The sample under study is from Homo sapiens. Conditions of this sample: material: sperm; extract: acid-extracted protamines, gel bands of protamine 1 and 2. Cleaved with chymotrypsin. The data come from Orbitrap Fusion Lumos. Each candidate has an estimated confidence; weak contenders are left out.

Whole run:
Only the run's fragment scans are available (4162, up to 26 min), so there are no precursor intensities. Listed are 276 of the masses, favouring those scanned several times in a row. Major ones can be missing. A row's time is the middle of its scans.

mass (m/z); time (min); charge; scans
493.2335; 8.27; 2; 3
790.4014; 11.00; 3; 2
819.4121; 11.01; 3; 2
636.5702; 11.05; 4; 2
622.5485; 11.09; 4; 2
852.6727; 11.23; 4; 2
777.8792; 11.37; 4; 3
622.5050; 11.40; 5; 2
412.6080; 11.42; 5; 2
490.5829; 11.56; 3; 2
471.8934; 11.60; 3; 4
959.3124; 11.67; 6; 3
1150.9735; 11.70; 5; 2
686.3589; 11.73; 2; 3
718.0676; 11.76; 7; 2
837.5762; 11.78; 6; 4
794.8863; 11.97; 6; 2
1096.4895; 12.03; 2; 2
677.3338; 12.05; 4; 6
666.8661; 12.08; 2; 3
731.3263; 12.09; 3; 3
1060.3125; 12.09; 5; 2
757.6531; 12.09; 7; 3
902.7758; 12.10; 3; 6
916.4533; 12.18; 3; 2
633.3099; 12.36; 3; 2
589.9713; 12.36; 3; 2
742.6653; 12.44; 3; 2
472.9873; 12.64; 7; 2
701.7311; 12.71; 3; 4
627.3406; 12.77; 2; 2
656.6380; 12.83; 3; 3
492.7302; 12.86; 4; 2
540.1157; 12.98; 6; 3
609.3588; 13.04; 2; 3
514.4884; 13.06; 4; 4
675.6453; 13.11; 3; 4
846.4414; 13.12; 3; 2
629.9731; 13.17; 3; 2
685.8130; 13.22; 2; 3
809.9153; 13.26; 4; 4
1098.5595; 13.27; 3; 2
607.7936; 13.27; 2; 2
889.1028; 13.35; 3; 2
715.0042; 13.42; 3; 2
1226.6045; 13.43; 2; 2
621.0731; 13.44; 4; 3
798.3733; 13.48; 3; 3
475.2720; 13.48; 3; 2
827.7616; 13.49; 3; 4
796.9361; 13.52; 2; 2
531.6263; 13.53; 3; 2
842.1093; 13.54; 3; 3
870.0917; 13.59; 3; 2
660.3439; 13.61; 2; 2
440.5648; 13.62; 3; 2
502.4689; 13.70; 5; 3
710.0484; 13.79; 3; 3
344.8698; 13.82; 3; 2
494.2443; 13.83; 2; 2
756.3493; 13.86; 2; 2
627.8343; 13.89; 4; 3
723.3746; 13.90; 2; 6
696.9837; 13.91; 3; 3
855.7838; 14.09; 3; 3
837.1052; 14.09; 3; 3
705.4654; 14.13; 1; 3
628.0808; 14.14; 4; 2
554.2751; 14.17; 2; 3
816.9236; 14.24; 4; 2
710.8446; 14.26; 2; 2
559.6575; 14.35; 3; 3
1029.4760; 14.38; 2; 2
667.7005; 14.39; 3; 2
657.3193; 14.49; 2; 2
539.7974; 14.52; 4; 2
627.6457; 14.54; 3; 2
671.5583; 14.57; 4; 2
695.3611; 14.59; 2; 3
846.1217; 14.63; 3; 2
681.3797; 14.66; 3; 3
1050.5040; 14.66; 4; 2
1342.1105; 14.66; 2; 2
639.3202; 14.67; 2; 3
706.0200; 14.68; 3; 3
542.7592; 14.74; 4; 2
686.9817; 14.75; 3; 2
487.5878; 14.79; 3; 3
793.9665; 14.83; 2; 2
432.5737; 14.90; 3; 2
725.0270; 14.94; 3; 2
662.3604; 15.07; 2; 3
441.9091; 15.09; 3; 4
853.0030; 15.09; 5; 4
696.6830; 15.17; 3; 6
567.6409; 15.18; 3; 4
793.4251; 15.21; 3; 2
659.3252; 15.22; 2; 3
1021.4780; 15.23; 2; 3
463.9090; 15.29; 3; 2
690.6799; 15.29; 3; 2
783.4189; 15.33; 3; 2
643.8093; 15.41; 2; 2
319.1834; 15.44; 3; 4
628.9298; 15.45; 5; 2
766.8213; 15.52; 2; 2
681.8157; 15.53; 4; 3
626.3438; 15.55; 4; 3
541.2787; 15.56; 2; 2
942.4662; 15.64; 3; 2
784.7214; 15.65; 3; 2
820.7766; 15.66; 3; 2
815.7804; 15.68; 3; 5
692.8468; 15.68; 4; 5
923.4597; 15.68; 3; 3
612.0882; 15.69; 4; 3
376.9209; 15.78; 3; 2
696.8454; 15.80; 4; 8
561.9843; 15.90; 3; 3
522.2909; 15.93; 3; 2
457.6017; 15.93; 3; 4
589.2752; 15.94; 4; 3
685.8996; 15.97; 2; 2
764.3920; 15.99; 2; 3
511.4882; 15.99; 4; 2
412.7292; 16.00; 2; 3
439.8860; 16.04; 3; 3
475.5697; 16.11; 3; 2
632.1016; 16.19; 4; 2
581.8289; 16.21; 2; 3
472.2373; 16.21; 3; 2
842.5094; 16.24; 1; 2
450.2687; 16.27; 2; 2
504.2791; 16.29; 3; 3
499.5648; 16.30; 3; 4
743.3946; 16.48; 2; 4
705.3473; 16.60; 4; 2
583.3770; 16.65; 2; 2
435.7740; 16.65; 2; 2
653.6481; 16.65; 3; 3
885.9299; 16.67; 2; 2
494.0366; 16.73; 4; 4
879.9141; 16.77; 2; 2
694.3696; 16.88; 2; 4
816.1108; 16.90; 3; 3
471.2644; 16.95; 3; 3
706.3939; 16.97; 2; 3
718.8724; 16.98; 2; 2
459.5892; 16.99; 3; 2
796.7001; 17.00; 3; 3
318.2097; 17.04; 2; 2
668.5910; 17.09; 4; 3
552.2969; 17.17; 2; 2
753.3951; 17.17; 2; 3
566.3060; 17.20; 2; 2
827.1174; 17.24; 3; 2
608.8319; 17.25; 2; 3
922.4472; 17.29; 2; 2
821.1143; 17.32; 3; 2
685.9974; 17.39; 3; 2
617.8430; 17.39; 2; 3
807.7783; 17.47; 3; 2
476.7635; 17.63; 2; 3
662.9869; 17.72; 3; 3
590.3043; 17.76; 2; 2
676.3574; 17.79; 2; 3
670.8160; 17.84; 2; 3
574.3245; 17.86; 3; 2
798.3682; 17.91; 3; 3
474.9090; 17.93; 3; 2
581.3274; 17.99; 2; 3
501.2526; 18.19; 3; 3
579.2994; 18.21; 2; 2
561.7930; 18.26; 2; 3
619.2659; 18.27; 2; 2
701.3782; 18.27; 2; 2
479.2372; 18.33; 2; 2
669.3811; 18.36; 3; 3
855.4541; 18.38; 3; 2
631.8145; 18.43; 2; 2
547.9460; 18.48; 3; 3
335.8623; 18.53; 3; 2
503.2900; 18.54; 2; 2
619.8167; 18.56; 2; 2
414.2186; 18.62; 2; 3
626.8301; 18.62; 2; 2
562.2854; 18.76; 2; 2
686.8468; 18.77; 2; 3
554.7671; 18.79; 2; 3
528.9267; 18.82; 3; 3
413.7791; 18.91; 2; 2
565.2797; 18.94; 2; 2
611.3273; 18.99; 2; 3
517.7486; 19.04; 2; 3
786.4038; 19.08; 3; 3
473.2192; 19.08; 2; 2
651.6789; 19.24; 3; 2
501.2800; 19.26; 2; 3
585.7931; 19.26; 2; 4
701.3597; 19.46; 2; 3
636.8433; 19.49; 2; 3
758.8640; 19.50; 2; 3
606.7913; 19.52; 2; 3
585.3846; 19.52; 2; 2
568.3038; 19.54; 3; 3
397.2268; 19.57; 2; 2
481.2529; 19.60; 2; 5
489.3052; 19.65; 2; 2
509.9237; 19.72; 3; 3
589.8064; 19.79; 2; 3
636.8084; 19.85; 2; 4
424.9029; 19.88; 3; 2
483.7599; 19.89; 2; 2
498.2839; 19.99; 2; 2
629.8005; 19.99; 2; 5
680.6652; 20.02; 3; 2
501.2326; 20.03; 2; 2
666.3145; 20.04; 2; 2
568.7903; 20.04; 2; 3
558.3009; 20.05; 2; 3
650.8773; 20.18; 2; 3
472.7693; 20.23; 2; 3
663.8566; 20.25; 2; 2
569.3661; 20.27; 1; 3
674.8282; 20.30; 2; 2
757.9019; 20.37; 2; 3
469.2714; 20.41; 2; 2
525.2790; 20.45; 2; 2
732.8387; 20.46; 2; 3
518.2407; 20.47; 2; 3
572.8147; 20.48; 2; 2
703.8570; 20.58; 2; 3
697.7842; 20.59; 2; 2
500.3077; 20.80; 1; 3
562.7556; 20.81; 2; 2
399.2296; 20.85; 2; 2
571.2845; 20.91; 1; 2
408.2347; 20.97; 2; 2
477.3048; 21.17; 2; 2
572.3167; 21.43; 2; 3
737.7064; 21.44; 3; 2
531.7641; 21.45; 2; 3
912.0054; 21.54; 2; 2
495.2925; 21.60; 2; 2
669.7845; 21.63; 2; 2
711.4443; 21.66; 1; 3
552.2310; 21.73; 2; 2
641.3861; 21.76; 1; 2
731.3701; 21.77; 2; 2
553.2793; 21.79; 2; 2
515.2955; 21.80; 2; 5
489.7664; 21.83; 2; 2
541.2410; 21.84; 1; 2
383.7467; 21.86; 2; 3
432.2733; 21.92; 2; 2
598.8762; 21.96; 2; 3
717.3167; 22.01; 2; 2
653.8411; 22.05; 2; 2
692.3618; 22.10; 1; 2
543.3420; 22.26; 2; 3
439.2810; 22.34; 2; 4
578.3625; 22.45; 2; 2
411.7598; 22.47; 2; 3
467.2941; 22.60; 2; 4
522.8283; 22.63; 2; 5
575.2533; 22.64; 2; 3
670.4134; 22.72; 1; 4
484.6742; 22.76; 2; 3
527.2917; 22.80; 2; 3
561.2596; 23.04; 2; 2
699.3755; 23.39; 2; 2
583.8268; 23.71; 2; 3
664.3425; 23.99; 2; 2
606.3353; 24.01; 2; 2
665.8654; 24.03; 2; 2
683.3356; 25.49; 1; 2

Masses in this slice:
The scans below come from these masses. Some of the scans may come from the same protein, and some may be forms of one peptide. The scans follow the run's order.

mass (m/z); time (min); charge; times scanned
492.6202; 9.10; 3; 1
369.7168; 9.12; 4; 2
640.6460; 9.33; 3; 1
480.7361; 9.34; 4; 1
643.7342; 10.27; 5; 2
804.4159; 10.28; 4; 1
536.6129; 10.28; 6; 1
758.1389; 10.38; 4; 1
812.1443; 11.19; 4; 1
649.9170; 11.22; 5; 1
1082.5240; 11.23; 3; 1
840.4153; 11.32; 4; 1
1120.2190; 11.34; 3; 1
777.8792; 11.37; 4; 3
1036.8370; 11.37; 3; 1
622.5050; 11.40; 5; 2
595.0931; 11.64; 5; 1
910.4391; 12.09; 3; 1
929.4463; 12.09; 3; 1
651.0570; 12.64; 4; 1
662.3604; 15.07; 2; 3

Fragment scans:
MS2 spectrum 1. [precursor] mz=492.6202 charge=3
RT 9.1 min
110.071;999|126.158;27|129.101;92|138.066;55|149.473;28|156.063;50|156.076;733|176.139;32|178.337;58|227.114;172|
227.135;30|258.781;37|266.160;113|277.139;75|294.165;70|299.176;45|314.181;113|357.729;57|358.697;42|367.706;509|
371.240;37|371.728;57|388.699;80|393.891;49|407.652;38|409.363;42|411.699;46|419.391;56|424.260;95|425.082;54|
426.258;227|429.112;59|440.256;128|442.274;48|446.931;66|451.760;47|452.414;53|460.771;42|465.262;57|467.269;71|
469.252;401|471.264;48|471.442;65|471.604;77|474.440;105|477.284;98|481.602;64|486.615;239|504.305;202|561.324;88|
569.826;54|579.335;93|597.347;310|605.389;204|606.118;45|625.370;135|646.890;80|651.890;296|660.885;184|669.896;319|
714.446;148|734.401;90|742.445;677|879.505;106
Rank 1: HRVVIHHKGGKAH (prob. 0.99)
Source protein: Semenogelin-1 (SEMG1, P04279)
Labelled peaks: 110.071: immonium H; 138.066: y1-H2O; 156.076: y1; 227.114: y2; 266.160: int HK; 277.139: b2-NH3; 294.165: b2; 299.176: y6++; 314.181: int GGKA; 367.706: y7++; 371.240: int KGGK; 371.728: b6++; 440.256: b7++; 446.931: y12+++; 469.252: y5; 486.615: parent-H2O+++; 504.305: b8++; 561.324: b10++; 597.347: y6; 605.389: b5; 625.370: b11++; 651.890: b12-H2O++; 660.885: b12++; 669.896: y12++; 714.446: a6; 734.401: y7; 742.445: b6; 879.505: b7

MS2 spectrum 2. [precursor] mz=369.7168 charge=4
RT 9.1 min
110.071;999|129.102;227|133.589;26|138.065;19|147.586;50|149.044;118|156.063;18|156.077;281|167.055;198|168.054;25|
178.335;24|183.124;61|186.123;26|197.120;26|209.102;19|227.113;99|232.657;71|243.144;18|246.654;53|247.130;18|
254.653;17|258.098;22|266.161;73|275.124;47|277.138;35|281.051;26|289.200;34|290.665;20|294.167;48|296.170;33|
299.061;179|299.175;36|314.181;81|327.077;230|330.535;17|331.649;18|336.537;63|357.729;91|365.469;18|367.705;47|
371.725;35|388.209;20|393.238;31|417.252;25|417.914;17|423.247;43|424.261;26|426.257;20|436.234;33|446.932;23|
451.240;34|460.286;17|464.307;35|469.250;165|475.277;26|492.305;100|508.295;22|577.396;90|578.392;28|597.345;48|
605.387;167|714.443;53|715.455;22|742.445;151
The same neutral mass as scan 1, in a different charge state and at about the same time. Shared peaks include scan 1's b6++, y1, y2, y5, y6, y6++, y7++ and y12+++.
Rank 1: HRVVIHHKGGKAH (prob. 0.99)
Source protein: Semenogelin-1 (SEMG1, P04279)
Labelled peaks: 110.071: immonium H; 138.065: y1-H2O; 147.586: b2++; 156.077: y1; 186.123: int KG; 197.120: b3++; 209.102: y2-H2O; 227.113: y2; 243.144: int KGG; 246.654: b4++; 247.130: int HH-CO; 266.161: int HK; 275.124: int HH; 277.138: b2-NH3; 290.665: y6-NH3++; 294.167: b2; 299.175: y6++; 314.181: int GGKA; 336.537: b8+++; 367.705: y7++; 371.725: b6++; 388.209: int IHH; 393.238: b3; 417.252: b11+++; 436.234: y8++; 446.932: y12+++; 464.307: a4; 469.250: y5; 475.277: b4-NH3; 492.305: b4; 597.345: y6; 605.387: b5; 742.445: b6

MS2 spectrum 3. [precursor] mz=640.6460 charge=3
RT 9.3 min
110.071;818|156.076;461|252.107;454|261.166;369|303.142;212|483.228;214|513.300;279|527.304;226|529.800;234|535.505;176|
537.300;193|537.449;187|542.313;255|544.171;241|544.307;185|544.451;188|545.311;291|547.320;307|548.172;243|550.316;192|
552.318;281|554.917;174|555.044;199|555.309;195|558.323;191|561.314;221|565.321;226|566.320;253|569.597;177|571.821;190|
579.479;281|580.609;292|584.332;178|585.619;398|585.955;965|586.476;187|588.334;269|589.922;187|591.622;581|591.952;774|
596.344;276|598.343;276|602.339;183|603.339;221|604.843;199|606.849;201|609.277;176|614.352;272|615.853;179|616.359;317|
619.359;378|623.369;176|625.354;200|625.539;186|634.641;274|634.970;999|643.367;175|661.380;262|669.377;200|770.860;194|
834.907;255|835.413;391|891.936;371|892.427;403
Rank 1: HNKQEGRDHDKSKGHF (prob. 0.90)
Source protein: Semenogelin-1 (SEMG1, P04279)
Labelled peaks: 110.071: immonium H; 252.107: b2; 303.142: y2; 483.228: b8++; 634.641: parent-H2O+++; 634.970: parent-NH3+++; 770.860: y13++; 834.907: y14++; 835.413: y14++ M+1; 891.936: y15++

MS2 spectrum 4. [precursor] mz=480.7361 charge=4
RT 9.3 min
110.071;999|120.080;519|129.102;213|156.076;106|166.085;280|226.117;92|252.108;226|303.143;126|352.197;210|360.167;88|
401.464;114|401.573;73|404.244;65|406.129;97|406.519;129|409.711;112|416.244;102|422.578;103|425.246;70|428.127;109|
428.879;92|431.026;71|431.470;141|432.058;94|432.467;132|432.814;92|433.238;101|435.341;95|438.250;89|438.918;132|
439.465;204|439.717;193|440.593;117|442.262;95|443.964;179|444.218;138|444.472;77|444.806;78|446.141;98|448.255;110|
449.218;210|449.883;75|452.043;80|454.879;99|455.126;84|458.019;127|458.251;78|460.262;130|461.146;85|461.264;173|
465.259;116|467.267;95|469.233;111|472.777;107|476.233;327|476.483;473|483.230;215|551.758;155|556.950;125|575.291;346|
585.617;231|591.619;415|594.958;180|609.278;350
The same neutral mass as scan 3, at another charge and at about the same time. The peaks in common include scan 3's b2, b8++ and y2.
Rank 1: HNKQEGRDHDKSKGHF (prob. 0.95)
Source protein: Semenogelin-1 (SEMG1, P04279)
Labelled peaks: 110.071: immonium H; 120.080: immonium F; 166.085: y1; 252.108: b2; 303.143: y2; 352.197: y6++; 360.167: y3; 406.519: b10+++; 409.711: y7++; 449.218: b11+++; 469.233: y8-H2O++; 476.233: parent-H2O++++; 476.483: parent-NH3++++; 483.230: b8++; 551.758: b9++; 556.950: y14+++; 575.291: y5; 585.617: b15+++; 594.958: y15+++; 609.278: b10++

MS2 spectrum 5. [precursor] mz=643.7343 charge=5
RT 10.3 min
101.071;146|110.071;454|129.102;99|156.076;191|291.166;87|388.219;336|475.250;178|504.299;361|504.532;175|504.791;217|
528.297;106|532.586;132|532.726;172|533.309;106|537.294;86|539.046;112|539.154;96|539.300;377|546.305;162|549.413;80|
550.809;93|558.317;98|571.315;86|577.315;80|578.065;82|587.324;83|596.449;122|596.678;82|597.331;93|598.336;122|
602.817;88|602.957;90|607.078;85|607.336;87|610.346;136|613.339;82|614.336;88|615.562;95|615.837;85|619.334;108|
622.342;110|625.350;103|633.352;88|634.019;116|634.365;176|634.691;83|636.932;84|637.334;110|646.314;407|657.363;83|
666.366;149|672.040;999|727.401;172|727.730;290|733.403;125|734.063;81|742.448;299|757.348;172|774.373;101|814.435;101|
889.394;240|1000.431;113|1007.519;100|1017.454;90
Rank 1: HRVVIHHKGGKAHRGTQNPSQDQGNSPSGK (prob. 0.90)
Source protein: Semenogelin-1 (SEMG1, P04279)
Labelled peaks: 101.071: immonium Q; 110.071: immonium H; 129.102: y1-H2O; 291.166: y3; 388.219: y4; 475.250: y5; 504.299: b8++; 634.019: b17+++; 646.314: y7; 672.040: b18+++; 733.403: b20+++; 742.448: b6; 757.348: y8-NH3; 774.373: y8; 814.435: b22+++; 889.394: y9; 1000.431: y10-NH3; 1017.454: y10

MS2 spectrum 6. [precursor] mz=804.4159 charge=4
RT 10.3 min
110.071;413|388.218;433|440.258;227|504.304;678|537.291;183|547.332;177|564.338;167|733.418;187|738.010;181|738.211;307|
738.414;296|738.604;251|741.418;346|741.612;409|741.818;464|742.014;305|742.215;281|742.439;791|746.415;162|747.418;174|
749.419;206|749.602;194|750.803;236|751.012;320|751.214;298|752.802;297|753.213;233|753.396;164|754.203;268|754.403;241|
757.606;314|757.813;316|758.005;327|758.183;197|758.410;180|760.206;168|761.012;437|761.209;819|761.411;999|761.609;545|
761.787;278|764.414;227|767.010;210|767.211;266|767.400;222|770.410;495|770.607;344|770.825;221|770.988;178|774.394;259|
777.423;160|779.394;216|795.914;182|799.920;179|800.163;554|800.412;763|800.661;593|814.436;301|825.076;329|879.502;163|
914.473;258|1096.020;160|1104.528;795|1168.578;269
The same neutral mass as scan 5, at another charge and at about the same time. The peaks in common include that scan's b6, b8++, b22+++ and y4.
Rank 1: HRVVIHHKGGKAHRGTQNPSQDQGNSPSGK (prob. 0.60)
Source protein: Semenogelin-1 (SEMG1, P04279), if the peptide is right
Labelled peaks: 110.071: immonium H; 388.218: y4; 440.258: b7++; 504.304: b8++; 742.439: b6; 779.394: y23+++; 799.920: parent-H2O++++; 800.163: parent-NH3++++; 800.412: parent-NH3++++ M+1; 800.661: parent-NH3++++ M+2; 814.436: b22+++; 825.076: y24+++; 879.502: b7; 1096.020: y22-NH3++; 1104.528: y22++; 1168.578: y23++

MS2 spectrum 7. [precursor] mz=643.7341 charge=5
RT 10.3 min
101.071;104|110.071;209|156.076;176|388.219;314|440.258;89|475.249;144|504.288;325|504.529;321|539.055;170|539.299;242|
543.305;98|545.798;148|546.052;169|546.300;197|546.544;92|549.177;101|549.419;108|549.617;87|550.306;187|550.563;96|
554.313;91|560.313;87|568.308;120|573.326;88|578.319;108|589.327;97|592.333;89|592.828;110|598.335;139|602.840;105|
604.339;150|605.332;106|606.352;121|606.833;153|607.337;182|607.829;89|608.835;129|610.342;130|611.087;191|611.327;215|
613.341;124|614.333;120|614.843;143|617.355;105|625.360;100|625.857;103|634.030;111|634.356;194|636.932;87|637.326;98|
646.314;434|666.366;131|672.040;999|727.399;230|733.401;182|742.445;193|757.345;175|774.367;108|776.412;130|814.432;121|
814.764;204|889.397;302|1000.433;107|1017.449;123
Same precursor as scan 5 and at about the same time. Shared peaks include that scan's b20+++, b22+++, y4, y5, y7, y8, y9 and y10.
Rank 1: HRVVIHHKGGKAHRGTQNPSQDQGNSPSGK (prob. 0.90)
Source protein: Semenogelin-1 (SEMG1, P04279)
Labelled peaks: 101.071: immonium Q; 110.071: immonium H; 388.219: y4; 440.258: b7++; 475.249: y5; 634.030: b17+++; 646.314: y7; 672.040: b18+++; 733.401: b20+++; 742.445: b6; 757.345: y8-NH3; 774.367: y8; 814.432: b22+++; 814.764: b22+++ M+1; 889.397: y9; 1000.433: y10-NH3; 1017.449: y10

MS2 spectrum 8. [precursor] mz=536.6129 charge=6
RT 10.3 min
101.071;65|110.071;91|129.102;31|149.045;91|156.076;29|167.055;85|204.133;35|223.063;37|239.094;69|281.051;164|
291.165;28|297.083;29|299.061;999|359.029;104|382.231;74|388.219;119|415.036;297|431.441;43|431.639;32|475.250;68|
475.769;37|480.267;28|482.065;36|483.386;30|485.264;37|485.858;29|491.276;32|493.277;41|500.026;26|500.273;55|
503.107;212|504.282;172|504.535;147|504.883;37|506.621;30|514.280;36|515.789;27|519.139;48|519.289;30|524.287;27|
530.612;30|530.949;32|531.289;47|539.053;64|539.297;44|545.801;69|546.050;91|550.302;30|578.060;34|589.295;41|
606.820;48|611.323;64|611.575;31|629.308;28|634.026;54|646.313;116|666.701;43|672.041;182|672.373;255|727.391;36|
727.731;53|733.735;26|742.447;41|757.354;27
The same neutral mass as scan 7, at another charge and at about the same time. The peaks in common include scan 7's b6, b17+++, b18+++, y4, y5 and y7.
Rank 1: HRVVIHHKGGKAHRGTQNPSQDQGNSPSGK (prob. 0.90)
Source protein: Semenogelin-1 (SEMG1, P04279)
Labelled peaks: 101.071: immonium Q; 110.071: immonium H; 129.102: y1-H2O; 204.133: y2; 291.165: y3; 388.219: y4; 475.250: y5; 589.295: y6; 634.026: b17+++; 646.313: y7; 672.041: b18+++; 672.373: b18+++ M+1; 742.447: b6; 757.354: y8-NH3

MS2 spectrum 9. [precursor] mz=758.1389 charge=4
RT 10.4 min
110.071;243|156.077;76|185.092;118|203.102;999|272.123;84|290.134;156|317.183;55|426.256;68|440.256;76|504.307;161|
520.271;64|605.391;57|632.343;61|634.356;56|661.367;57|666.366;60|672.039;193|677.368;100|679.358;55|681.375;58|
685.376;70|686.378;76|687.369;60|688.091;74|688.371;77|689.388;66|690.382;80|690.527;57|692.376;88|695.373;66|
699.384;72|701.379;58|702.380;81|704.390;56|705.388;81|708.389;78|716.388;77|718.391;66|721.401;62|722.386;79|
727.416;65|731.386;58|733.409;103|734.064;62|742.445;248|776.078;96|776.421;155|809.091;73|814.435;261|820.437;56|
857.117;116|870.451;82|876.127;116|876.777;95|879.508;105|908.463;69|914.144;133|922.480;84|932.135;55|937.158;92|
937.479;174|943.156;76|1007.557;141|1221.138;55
Relative to scan 7, this peptide measures about 185.11 Da lighter. The peaks in common include that scan's b6, b7++, b18+++, b20+++ and b22+++. Moved by the same mass: scan 7's y5 to 290.134 (y3 here).
Rank 1: HRVVIHHKGGKAHRGTQNPSQDQGNSPS (prob. 0.90)
Source protein: Semenogelin-1 (SEMG1, P04279)
Labelled peaks: 110.071: immonium H; 185.092: y2-H2O; 203.102: y2; 272.123: y3-H2O; 290.134: y3; 440.256: b7++; 504.307: b8++; 605.391: b5; 672.039: b18+++; 704.390: b19+++; 733.409: b20+++; 742.445: b6; 776.078: b21+++; 814.435: b22+++; 857.117: b23+++; 876.127: b24+++; 879.508: b7; 914.144: b25+++; 943.156: b26+++; 1007.557: b18++; 1221.138: b22++

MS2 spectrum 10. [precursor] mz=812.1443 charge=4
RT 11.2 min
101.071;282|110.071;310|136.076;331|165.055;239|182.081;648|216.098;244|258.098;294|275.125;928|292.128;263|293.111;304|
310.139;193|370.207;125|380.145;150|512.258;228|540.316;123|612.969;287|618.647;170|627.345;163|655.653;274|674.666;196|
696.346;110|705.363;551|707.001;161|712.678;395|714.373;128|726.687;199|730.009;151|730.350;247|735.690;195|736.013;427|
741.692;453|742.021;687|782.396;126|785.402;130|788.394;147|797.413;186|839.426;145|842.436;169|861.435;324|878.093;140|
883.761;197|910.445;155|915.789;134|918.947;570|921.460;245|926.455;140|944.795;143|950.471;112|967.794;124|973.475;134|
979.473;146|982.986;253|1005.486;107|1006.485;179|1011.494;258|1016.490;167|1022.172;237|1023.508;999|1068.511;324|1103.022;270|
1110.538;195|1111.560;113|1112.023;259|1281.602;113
Rank 1: HHKGGKAHRGTQNPSQDQGNSPSGKGISSQY (prob. 0.99)
Source protein: Semenogelin-1 (SEMG1, P04279)
Labelled peaks: 101.071: immonium Q; 110.071: immonium H; 136.076: immonium Y; 182.081: y1; 216.098: int SQ; 275.125: b2; 292.128: y2-H2O; 293.111: y2-NH3; 310.139: y2; 370.207: int PSGK; 380.145: y3-NH3; 512.258: y10++; 540.316: int PSGKGI; 612.969: b17+++; 627.345: b6-H2O; 655.653: b18+++; 674.666: b19+++; 705.363: b13++; 712.678: b20+++; 741.692: b21+++; 742.021: b21+++ M+1; 782.396: y7; 788.394: b15-H2O++; 797.413: b15++; 839.426: y8; 861.435: b16++; 883.761: b26+++; 910.445: y26+++; 918.947: b17++; 921.460: b27+++; 926.455: y9; 950.471: b28+++; 979.473: b29+++; 982.986: b18++; 1005.486: y10-H2O; 1006.485: y10-NH3; 1011.494: b19++; 1022.172: b30+++; 1023.508: y10; 1068.511: b20++; 1103.022: b21-H2O++; 1110.538: y11; 1112.023: b21++; 1281.602: y13

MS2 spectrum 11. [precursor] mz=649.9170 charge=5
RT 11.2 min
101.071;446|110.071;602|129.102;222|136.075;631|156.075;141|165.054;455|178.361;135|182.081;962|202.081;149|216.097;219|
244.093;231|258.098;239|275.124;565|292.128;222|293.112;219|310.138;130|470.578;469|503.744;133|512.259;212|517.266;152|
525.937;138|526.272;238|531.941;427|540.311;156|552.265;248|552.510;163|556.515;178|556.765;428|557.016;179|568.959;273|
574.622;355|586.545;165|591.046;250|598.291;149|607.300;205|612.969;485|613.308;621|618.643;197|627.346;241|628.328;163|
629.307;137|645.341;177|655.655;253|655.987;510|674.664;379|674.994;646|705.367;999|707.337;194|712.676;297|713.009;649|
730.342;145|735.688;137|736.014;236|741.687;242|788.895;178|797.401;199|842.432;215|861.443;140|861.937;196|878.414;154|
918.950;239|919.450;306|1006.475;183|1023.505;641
The same neutral mass as scan 10, at another charge and at about the same time. The peaks in common include scan 10's b18+++, b19+++, b20+++, b21+++, y1, y2, y10 and y10++.
Rank 1: HHKGGKAHRGTQNPSQDQGNSPSGKGISSQY (prob. 0.90)
Source protein: Semenogelin-1 (SEMG1, P04279)
Labelled peaks: 101.071: immonium Q; 110.071: immonium H; 136.075: immonium Y; 182.081: y1; 202.081: int NS; 216.097: int SQ; 244.093: int QD; 275.124: b2; 292.128: y2-H2O; 293.112: y2-NH3; 310.138: y2; 470.578: b13+++; 503.744: y10-NH3++; 512.259: y10++; 517.266: b5; 531.941: b15+++; 540.311: int PSGKGI; 574.622: b16+++; 612.969: b17+++; 613.308: b17+++ M+1; 627.346: b6-H2O; 628.328: b6-NH3; 655.655: b18+++; 655.987: b18+++ M+1; 674.664: b19+++; 674.994: b19+++ M+1; 705.367: b13++; 712.676: b20+++; 713.009: b20+++ M+1; 741.687: b21+++; 788.895: b15-NH3++; 797.401: b15++; 861.443: b16++; 861.937: b16++ M+1; 918.950: b17++; 919.450: b17++ M+1; 1006.475: y10-NH3; 1023.505: y10

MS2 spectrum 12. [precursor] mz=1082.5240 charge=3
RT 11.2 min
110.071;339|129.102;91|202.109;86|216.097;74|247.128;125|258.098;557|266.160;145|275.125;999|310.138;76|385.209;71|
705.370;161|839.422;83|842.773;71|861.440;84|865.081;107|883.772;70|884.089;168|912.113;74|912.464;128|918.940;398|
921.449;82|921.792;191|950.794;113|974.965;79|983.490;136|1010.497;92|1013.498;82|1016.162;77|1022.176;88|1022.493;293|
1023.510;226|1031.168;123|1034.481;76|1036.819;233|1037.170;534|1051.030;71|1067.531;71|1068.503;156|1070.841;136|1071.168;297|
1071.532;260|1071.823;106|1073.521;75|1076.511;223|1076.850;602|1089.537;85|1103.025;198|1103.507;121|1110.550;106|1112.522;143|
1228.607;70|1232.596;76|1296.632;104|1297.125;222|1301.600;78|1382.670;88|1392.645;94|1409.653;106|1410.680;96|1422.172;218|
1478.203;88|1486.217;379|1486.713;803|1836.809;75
Same neutral mass as scan 11, in a different charge state and at about the same time. Shared peaks include scan 11's b2, b13++, b16++, b17++, y2 and y10.
Rank 1: HHKGGKAHRGTQNPSQDQGNSPSGKGISSQY (prob. 0.90)
Source protein: Semenogelin-1 (SEMG1, P04279)
Labelled peaks: 110.071: immonium H; 216.097: int SQ; 247.128: a2; 266.160: int HK; 275.125: b2; 310.138: y2; 385.209: b3-H2O; 705.370: b13++; 839.422: y8; 861.440: b16++; 918.940: b17++; 1023.510: y10; 1068.503: b20++; 1076.511: parent-H2O+++; 1076.850: parent-NH3+++; 1103.025: b21-H2O++; 1103.507: b21-NH3++; 1110.550: y11; 1232.596: b24++; 1296.632: b25++; 1297.125: b25++ M+1; 1392.645: y14-NH3; 1409.653: y14; 1422.172: y28++; 1486.217: y29++; 1486.713: y29++ M+1; 1836.809: y18

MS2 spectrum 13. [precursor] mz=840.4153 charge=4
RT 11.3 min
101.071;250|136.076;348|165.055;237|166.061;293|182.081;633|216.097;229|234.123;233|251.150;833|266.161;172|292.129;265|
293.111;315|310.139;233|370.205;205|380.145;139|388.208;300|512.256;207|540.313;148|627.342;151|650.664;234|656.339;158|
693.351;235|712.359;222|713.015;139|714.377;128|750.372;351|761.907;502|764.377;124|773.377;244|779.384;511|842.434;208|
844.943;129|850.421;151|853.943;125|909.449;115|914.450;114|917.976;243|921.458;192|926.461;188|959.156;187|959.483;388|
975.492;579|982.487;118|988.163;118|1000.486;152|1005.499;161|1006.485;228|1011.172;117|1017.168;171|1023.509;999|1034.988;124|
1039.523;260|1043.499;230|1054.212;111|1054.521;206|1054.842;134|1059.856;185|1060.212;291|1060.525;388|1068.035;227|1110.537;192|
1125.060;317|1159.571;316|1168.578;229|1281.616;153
Against scan 12, this peptide measures about 113.08 Da heavier. Recurring here: that scan's y2, y10 and y11. Moved by the same mass, divided by the ion's charge: scan 12's b2 to 388.208 (b3 here), b13++ to 761.907 (b14++ here), b16++ to 917.976 (b17++ here), b17++ to 975.492 (b18++ here), b20++ to 1125.060 (b21++ here).
Rank 1: IHHKGGKAHRGTQNPSQDQGNSPSGKGISSQY (prob. 0.99)
Source protein: Semenogelin-1 (SEMG1, P04279)
Labelled peaks: 101.071: immonium Q; 136.076: immonium Y; 182.081: y1; 216.097: int SQ; 251.150: b2; 266.161: int HK; 292.129: y2-H2O; 293.111: y2-NH3; 310.139: y2; 380.145: y3-NH3; 388.208: b3; 512.256: y10++; 540.313: int PSGKGI; 650.664: b18+++; 693.351: b19+++; 712.359: b20+++; 750.372: b21+++; 761.907: b14++; 779.384: b22+++; 844.943: b16-H2O++; 853.943: b16++; 917.976: b17++; 921.458: b27+++; 926.461: y9; 959.156: b28+++; 959.483: b28+++ M+1; 975.492: b18++; 988.163: b29+++; 1005.499: y10-H2O; 1006.485: y10-NH3; 1017.168: b30+++; 1023.509: y10; 1039.523: b19++; 1059.856: b31+++; 1068.035: b20++; 1110.537: y11; 1125.060: b21++; 1159.571: b22-H2O++; 1168.578: b22++; 1281.616: y13

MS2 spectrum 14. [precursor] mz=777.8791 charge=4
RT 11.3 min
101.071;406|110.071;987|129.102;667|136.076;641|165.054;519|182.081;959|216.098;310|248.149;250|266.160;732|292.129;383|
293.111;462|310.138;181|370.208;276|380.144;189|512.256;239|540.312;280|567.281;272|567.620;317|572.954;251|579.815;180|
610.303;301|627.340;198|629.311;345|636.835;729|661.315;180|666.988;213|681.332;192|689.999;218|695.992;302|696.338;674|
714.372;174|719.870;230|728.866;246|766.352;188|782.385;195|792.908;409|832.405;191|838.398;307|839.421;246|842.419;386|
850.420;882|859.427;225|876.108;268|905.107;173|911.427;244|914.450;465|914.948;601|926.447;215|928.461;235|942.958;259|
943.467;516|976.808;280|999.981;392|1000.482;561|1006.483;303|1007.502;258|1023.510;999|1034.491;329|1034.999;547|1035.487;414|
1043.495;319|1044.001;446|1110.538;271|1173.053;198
Relative to scan 10, this peptide measures about 137.06 Da lighter. Recurring here: scan 10's y1, y2, y8, y9, y10, y10++ and y11. Moved by the same mass, divided by the ion's charge: that scan's b13++ to 636.835 (b12++ here), b16++ to 792.908 (b15++ here), b17++ to 850.420 (b16++ here), b17+++ to 567.281 (b16+++ here), b18++ to 914.450 (b17++ here).
Rank 1: HKGGKAHRGTQNPSQDQGNSPSGKGISSQY (prob. 0.90)
Source protein: Semenogelin-1 (SEMG1, P04279)
Labelled peaks: 101.071: immonium Q; 110.071: immonium H; 136.076: immonium Y; 182.081: y1; 216.098: int SQ; 248.149: b2-H2O; 266.160: b2; 292.129: y2-H2O; 293.111: y2-NH3; 310.138: y2; 370.208: int PSGK; 380.144: y3-NH3; 512.256: y10++; 540.312: int PSGKGI; 567.281: b16+++; 567.620: b16+++ M+1; 579.815: b11++; 636.835: b12++; 666.988: b19+++; 695.992: b20+++; 719.870: b14-H2O++; 792.908: b15++; 839.421: y8; 850.420: b16++; 914.450: b17++; 914.948: b17++ M+1; 926.447: y9; 942.958: b18++; 943.467: b18++ M+1; 999.981: b19++; 1000.482: b19++ M+1; 1006.483: y10-NH3; 1023.510: y10; 1034.491: b20-H2O++; 1034.999: b20-H2O++ M+1; 1043.495: b20++; 1044.001: b20++ M+1; 1110.538: y11

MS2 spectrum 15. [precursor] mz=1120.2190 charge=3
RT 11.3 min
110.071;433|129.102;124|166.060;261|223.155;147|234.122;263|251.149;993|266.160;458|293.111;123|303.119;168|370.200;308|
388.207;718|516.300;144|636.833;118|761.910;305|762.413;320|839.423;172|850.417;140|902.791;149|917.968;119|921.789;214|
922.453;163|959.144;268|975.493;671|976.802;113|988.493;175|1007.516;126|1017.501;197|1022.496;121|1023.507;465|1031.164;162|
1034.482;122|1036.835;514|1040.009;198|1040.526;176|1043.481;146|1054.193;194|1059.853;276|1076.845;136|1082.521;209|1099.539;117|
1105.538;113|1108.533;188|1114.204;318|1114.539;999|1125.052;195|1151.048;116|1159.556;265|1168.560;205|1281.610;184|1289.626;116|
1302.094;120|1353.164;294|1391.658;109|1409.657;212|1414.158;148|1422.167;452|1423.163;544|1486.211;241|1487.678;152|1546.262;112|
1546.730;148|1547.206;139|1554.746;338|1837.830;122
The same neutral mass as scan 13, at another charge and at about the same time. The peaks in common include that scan's b3, b14++, b17++, b18++, b21++, b22++, y10 and y13.
Rank 1: IHHKGGKAHRGTQNPSQDQGNSPSGKGISSQY (prob. 0.90)
Source protein: Semenogelin-1 (SEMG1, P04279)
Labelled peaks: 110.071: immonium H; 223.155: a2; 251.149: b2; 266.160: int HK; 293.111: y2-NH3; 370.200: b3-H2O; 388.207: b3; 516.300: b4; 761.910: b14++; 762.413: b14++ M+1; 839.423: y8; 917.968: b17++; 975.493: b18++; 1023.507: y10; 1036.835: y30+++; 1082.521: y31+++; 1114.204: parent-H2O+++; 1114.539: parent-NH3+++; 1125.052: b21++; 1159.556: b22-H2O++; 1168.560: b22++; 1281.610: y13; 1353.164: b26++; 1391.658: y14-H2O; 1409.657: y14; 1422.167: y28++; 1486.211: y29++; 1554.746: y30++

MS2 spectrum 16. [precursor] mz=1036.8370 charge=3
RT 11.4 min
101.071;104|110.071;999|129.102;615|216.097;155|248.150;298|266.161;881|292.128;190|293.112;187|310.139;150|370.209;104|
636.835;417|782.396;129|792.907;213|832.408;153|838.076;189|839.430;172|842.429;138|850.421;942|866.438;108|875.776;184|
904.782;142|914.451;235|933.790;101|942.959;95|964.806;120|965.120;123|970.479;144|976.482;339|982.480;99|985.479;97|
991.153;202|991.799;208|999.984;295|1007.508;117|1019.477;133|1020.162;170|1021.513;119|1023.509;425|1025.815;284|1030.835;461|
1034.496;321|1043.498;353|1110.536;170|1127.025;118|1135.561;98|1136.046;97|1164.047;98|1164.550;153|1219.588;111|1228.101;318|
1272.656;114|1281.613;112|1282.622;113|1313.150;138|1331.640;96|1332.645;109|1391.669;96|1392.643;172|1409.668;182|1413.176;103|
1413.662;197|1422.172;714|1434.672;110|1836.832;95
The same neutral mass as scan 14, at another charge and at about the same time. The peaks in common include scan 14's b17++, b18++, b19++, b20++, y2, y8, y10 and y11.
Rank 1: HKGGKAHRGTQNPSQDQGNSPSGKGISSQY (prob. 0.90)
Source protein: Semenogelin-1 (SEMG1, P04279)
Labelled peaks: 101.071: immonium Q; 110.071: immonium H; 216.097: int SQ; 248.150: b2-H2O; 266.161: b2; 292.128: y2-H2O; 293.112: y2-NH3; 310.139: y2; 370.209: int PSGK; 636.835: b12++; 782.396: y7; 792.907: b15++; 839.430: y8; 850.421: b16++; 914.451: b17++; 942.959: b18++; 991.153: y29+++; 999.984: b19++; 1023.509: y10; 1030.835: parent-H2O+++; 1034.496: b20-H2O++; 1043.498: b20++; 1110.536: y11; 1127.025: b22-NH3++; 1164.047: b23++; 1164.550: b23++ M+1; 1219.588: b24-NH3++; 1228.101: b24++; 1272.656: b12; 1281.613: y13; 1282.622: y13 M+1; 1313.150: b26++; 1392.643: y14-NH3; 1409.668: y14; 1413.176: y28-H2O++; 1413.662: y28-NH3++; 1422.172: y28++; 1836.832: y18

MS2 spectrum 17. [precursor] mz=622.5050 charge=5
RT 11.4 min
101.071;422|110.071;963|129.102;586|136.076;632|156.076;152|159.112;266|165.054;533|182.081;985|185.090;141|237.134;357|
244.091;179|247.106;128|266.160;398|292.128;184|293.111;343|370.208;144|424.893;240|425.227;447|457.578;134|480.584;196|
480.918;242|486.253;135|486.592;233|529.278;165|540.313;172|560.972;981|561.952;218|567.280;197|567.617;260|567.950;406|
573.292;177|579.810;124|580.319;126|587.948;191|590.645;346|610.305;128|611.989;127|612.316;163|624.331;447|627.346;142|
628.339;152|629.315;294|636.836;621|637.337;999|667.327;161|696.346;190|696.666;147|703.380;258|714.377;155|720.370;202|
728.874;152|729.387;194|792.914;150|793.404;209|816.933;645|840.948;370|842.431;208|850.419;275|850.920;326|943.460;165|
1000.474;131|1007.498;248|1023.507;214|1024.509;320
Same neutral mass as scan 16, at another charge and at about the same time. Recurring here: scan 16's b2, b12++, b15++, b16++ and y10.
Rank 1: HKGGKAHRGTQNPSQDQGNSPSGKGISSQY (prob. 0.90)
Source protein: Semenogelin-1 (SEMG1, P04279)
Labelled peaks: 101.071: immonium Q; 110.071: immonium H; 136.076: immonium Y; 182.081: y1; 266.160: b2; 292.128: y2-H2O; 293.111: y2-NH3; 370.208: int PSGK; 424.893: b12+++; 486.253: b14+++; 486.592: b14+++ M+1; 540.313: int PSGKGI; 567.280: b16+++; 567.617: b16+++ M+1; 567.950: b16+++ M+2; 579.810: b11++; 636.836: b12++; 720.370: b14-NH3++; 728.874: b14++; 792.914: b15++; 850.419: b16++; 850.920: b16++ M+1; 1023.507: y10

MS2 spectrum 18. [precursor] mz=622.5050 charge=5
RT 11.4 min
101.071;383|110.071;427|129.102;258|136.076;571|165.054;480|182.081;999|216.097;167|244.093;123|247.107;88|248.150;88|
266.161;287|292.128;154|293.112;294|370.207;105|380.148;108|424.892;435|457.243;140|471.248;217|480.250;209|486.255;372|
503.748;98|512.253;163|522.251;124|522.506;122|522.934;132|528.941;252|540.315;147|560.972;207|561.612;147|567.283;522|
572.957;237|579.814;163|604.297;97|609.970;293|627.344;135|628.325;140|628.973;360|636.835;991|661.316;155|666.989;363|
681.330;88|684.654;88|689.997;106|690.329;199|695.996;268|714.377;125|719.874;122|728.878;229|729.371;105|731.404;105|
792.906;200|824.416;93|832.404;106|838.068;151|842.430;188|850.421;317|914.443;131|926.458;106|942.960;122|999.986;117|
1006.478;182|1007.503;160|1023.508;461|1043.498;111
Same precursor as scan 17 and at about the same time. Recurring here: that scan's b12+++, b14++, b14+++, b15++, b16++, b16+++, y1 and y10.
Rank 1: HKGGKAHRGTQNPSQDQGNSPSGKGISSQY (prob. 0.90)
Source protein: Semenogelin-1 (SEMG1, P04279)
Labelled peaks: 101.071: immonium Q; 110.071: immonium H; 136.076: immonium Y; 182.081: y1; 216.097: int SQ; 244.093: int QD; 248.150: b2-H2O; 266.161: b2; 292.128: y2-H2O; 293.112: y2-NH3; 370.207: int PSGK; 380.148: y3-NH3; 424.892: b12+++; 457.243: b13+++; 486.255: b14+++; 503.748: y10-NH3++; 512.253: y10++; 528.941: b15+++; 540.315: int PSGKGI; 567.283: b16+++; 579.814: b11++; 609.970: b17+++; 628.325: b12-NH3++; 628.973: b18+++; 636.835: b12++; 666.989: b19+++; 695.996: b20+++; 719.874: b14-H2O++; 728.878: b14++; 792.906: b15++; 838.068: b25+++; 850.421: b16++; 914.443: b17++; 926.458: y9; 942.960: b18++; 999.986: b19++; 1006.478: y10-NH3; 1023.508: y10; 1043.498: b20++

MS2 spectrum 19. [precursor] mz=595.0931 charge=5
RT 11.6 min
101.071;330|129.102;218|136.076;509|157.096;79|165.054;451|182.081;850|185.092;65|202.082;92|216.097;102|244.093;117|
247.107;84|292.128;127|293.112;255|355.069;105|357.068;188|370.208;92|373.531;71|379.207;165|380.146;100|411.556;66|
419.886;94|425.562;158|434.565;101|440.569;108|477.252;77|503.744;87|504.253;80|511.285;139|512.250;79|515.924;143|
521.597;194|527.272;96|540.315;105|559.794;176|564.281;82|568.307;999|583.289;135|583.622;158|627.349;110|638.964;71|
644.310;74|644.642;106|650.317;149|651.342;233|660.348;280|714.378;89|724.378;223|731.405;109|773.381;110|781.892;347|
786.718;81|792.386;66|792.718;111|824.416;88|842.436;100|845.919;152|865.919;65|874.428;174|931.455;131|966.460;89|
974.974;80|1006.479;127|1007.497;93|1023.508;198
Relative to scan 14, the neutral mass is about 137.06 Da lighter. Recurring here: that scan's y1 and y10. Shifted by that mass, divided by the ion's charge: that scan's b11++ to 511.285 (b10++ here), b12++ to 568.307 (b11++ here), b15++ to 724.378 (b14++ here), b16++ to 781.892 (b15++ here), b16+++ to 521.597 (b15+++ here).
Rank 1: KGGKAHRGTQNPSQDQGNSPSGKGISSQY (prob. 0.90)
Source protein: Semenogelin-1 (SEMG1, P04279)
Labelled peaks: 101.071: immonium Q; 136.076: immonium Y; 157.096: int PS-CO; 182.081: y1; 185.092: int PS; 202.082: int NS; 216.097: int SQ; 244.093: int QD; 292.128: y2-H2O; 293.112: y2-NH3; 370.208: int PSGK; 379.207: b11+++; 380.146: y3-NH3; 411.556: b12+++; 440.569: b13+++; 503.744: y10-NH3++; 511.285: b10++; 521.597: b15+++; 540.315: int PSGKGI; 559.794: b11-NH3++; 564.281: b16+++; 568.307: b11++; 583.289: b17+++; 583.622: b17+++ M+1; 650.317: b19+++; 651.342: b13-H2O++; 660.348: b13++; 724.378: b14++; 773.381: b23+++; 781.892: b15++; 792.386: b24+++; 792.718: b24+++ M+1; 845.919: b16++; 865.919: b17-NH3++; 874.428: b17++; 931.455: b18++; 966.460: b19-NH3++; 974.974: b19++; 1006.479: y10-NH3; 1023.508: y10

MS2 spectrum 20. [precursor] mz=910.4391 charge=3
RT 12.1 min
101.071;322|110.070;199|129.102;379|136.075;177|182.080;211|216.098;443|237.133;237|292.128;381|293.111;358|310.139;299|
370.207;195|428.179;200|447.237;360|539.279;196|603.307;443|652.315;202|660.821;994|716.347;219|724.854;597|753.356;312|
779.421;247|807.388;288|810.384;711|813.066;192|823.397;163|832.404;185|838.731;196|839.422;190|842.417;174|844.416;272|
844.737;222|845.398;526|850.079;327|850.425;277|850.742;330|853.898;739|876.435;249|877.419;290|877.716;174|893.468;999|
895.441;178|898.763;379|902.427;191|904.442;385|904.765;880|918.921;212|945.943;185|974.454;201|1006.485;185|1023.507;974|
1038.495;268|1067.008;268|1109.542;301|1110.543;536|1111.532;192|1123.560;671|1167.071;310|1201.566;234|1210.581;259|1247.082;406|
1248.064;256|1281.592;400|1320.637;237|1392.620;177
Against scan 19, the neutral mass is about 242.13 Da lighter. Recurring here: scan 19's y1 and y10. Moved by the same mass, divided by the ion's charge: scan 19's b11++ to 447.237 (b8++ here), b13++ to 539.279 (b10++ here), b14++ to 603.307 (b11++ here), b15++ to 660.821 (b12++ here), b16++ to 724.854 (b13++ here).
Rank 1: KAHRGTQNPSQDQGNSPSGKGISSQY (prob. 0.99)
Source protein: Semenogelin-1 (SEMG1, P04279)
Labelled peaks: 101.071: immonium Q; 110.070: immonium H; 136.075: immonium Y; 182.080: y1; 216.098: int SQ; 292.128: y2-H2O; 293.111: y2-NH3; 310.139: y2; 370.207: int PSGK; 428.179: int PSQD; 447.237: b8++; 539.279: b10++; 603.307: b11++; 652.315: b12-NH3++; 660.821: b12++; 716.347: b13-NH3++; 724.854: b13++; 753.356: b14++; 779.421: b7; 810.384: b15++; 839.422: y8; 845.398: b16-NH3++; 853.898: b16++; 876.435: b8-NH3; 893.468: b8; 902.427: b17++; 904.442: parent-H2O+++; 904.765: parent-NH3+++; 918.921: y18++; 945.943: b18++; 974.454: b19++; 1006.485: y10-NH3; 1023.507: y10; 1038.495: b20++; 1067.008: b21++; 1110.543: y11; 1123.560: b22++; 1167.071: b23++; 1201.566: b24-H2O++; 1210.581: b24++; 1281.592: y13; 1320.637: b12; 1392.620: y14-NH3

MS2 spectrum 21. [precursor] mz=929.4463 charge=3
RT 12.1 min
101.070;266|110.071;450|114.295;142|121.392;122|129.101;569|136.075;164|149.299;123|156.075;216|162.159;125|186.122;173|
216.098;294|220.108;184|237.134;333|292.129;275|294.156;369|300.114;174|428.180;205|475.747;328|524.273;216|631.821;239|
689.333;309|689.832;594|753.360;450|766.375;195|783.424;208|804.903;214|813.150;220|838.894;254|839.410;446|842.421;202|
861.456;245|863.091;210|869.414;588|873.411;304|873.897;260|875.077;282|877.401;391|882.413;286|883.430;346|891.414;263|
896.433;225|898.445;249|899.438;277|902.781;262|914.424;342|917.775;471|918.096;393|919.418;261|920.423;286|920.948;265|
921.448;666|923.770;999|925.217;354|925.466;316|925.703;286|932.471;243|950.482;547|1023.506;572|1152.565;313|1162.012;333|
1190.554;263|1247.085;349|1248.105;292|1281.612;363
Compared with scan 20, this peptide measures about 57.02 Da heavier. Recurring here: scan 20's y8, y10 and y13. Shifted by that mass, divided by the ion's charge: that scan's b8 to 950.482 (b9 here), b8++ to 475.747 (b9++ here), b11++ to 631.821 (b12++ here), b12++ to 689.333 (b13++ here), b13++ to 753.360 (b14++ here).
Rank 1: GKAHRGTQNPSQDQGNSPSGKGISSQY (prob. 0.90)
Source protein: Semenogelin-1 (SEMG1, P04279)
Labelled peaks: 101.070: immonium Q; 110.071: immonium H; 136.075: immonium Y; 186.122: b2; 292.129: y2-H2O; 475.747: b9++; 524.273: b10++; 631.821: b12++; 689.333: b13++; 753.360: b14++; 838.894: b16++; 839.410: y8; 873.411: b17-H2O++; 873.897: b17-NH3++; 882.413: b17++; 923.770: parent-NH3+++; 932.471: b9-H2O; 950.482: b9; 1023.506: y10; 1281.612: y13

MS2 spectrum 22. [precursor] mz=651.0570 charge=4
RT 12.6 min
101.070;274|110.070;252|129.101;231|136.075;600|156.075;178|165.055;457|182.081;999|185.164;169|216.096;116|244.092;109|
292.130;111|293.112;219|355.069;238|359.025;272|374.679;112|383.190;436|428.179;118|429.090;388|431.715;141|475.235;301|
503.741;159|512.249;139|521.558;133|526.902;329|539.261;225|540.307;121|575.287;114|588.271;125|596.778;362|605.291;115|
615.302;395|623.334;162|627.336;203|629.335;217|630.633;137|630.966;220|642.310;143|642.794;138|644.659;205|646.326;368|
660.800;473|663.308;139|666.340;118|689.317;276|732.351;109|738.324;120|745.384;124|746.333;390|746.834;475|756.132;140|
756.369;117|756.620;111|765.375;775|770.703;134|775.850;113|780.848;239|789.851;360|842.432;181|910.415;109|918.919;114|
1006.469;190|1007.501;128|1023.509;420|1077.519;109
Relative to scan 20, the neutral mass is about 128.10 Da lighter. Shared peaks include scan 20's y1, y10 and y18++. Moved by the same mass, divided by the ion's charge: scan 20's b8 to 765.375 (b7 here), b8++ to 383.190 (b7++ here), b10++ to 475.235 (b9++ here), b11++ to 539.261 (b10++ here), b12++ to 596.778 (b11++ here).
Rank 1: AHRGTQNPSQDQGNSPSGKGISSQY (prob. 0.99)
Source protein: Semenogelin-1 (SEMG1, P04279)
Labelled peaks: 101.070: immonium Q; 110.070: immonium H; 136.075: immonium Y; 182.081: y1; 216.096: int SQ; 244.092: int QD; 292.130: y2-H2O; 293.112: y2-NH3; 374.679: b7-NH3++; 383.190: b7++; 428.179: int PSQD; 431.715: b8++; 475.235: b9++; 503.741: y10-NH3++; 512.249: y10++; 526.902: b15+++; 539.261: b10++; 588.271: b17+++; 596.778: b11++; 660.800: b12++; 689.317: b13++; 746.333: b14++; 746.834: b14++ M+1; 765.375: b7; 780.848: b15-H2O++; 789.851: b15++; 910.415: b18++; 918.919: y18++; 1006.469: y10-NH3; 1023.509: y10; 1077.519: b10

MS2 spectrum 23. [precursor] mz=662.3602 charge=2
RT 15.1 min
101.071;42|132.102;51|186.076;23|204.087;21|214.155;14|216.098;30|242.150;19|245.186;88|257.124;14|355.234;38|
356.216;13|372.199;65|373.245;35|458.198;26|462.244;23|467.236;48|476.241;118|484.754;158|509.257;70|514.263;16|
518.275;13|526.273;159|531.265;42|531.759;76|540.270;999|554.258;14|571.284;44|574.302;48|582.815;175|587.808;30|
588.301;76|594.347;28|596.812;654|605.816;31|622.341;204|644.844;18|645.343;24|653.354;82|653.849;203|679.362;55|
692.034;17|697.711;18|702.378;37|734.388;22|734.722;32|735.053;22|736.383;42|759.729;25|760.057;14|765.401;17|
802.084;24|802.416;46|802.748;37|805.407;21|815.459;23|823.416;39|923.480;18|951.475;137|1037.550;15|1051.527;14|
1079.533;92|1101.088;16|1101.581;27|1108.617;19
Rank 1: SQRHLGGSQQLL (prob. 0.99)
Source protein: Semenogelin-1 (SEMG1, P04279)
Labelled peaks: 101.071: immonium Q; 132.102: y1; 214.155: int QL-CO; 216.098: b2; 242.150: int QL; 245.186: y2; 257.124: int QQ; 355.234: y3-H2O; 356.216: y3-NH3; 372.199: b3; 373.245: y3; 467.236: b9-H2O++; 476.241: b9++; 509.257: b4; 531.265: b10-H2O++; 531.759: b10-NH3++; 540.270: b10++; 587.808: b11-H2O++; 588.301: b11-NH3++; 594.347: a5; 596.812: b11++; 622.341: b5; 653.354: parent-H2O++; 653.849: parent-NH3++; 679.362: b6; 702.378: y7; 736.383: b7; 805.407: b8-H2O; 815.459: y8; 823.416: b8; 923.480: a9; 951.475: b9; 1079.533: b10; 1108.617: y10

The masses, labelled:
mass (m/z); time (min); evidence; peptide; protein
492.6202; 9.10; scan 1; HRVVIHHKGGKAH; SEMG1
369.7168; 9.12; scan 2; HRVVIHHKGGKAH; SEMG1
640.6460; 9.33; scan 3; HNKQEGRDHDKSKGHF; SEMG1
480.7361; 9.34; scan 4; HNKQEGRDHDKSKGHF; SEMG1
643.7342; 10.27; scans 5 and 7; HRVVIHHKGGKAHRGTQNPSQDQGNSPSGK; SEMG1
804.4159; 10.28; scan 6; HRVVIHHKGGKAHRGTQNPSQDQGNSPSGK (uncertain); SEMG1, if the peptide is right
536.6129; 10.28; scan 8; HRVVIHHKGGKAHRGTQNPSQDQGNSPSGK; SEMG1
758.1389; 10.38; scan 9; HRVVIHHKGGKAHRGTQNPSQDQGNSPS; SEMG1
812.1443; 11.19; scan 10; HHKGGKAHRGTQNPSQDQGNSPSGKGISSQY; SEMG1
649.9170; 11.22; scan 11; HHKGGKAHRGTQNPSQDQGNSPSGKGISSQY; SEMG1
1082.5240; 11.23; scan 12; HHKGGKAHRGTQNPSQDQGNSPSGKGISSQY; SEMG1
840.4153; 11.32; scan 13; IHHKGGKAHRGTQNPSQDQGNSPSGKGISSQY; SEMG1
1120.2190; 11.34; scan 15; IHHKGGKAHRGTQNPSQDQGNSPSGKGISSQY; SEMG1
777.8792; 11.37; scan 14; HKGGKAHRGTQNPSQDQGNSPSGKGISSQY; SEMG1
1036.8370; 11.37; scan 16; HKGGKAHRGTQNPSQDQGNSPSGKGISSQY; SEMG1
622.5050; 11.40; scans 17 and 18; HKGGKAHRGTQNPSQDQGNSPSGKGISSQY; SEMG1
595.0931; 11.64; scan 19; KGGKAHRGTQNPSQDQGNSPSGKGISSQY; SEMG1
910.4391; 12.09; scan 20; KAHRGTQNPSQDQGNSPSGKGISSQY; SEMG1
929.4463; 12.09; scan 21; GKAHRGTQNPSQDQGNSPSGKGISSQY; SEMG1
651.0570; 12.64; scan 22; AHRGTQNPSQDQGNSPSGKGISSQY; SEMG1
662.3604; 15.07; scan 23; SQRHLGGSQQLL; SEMG1

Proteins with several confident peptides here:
- Scans 1, 2, 3, 4, 5, 7, 8, 9, 10, 11, 12, 13, 14, 15, 16, 17, 18, 19, 20, 21, 22 and 23: 12 peptides of Semenogelin-1 (SEMG1, P04279). These scans cover residues 96-159 of its 462 residues. Scan 6 may belong here too.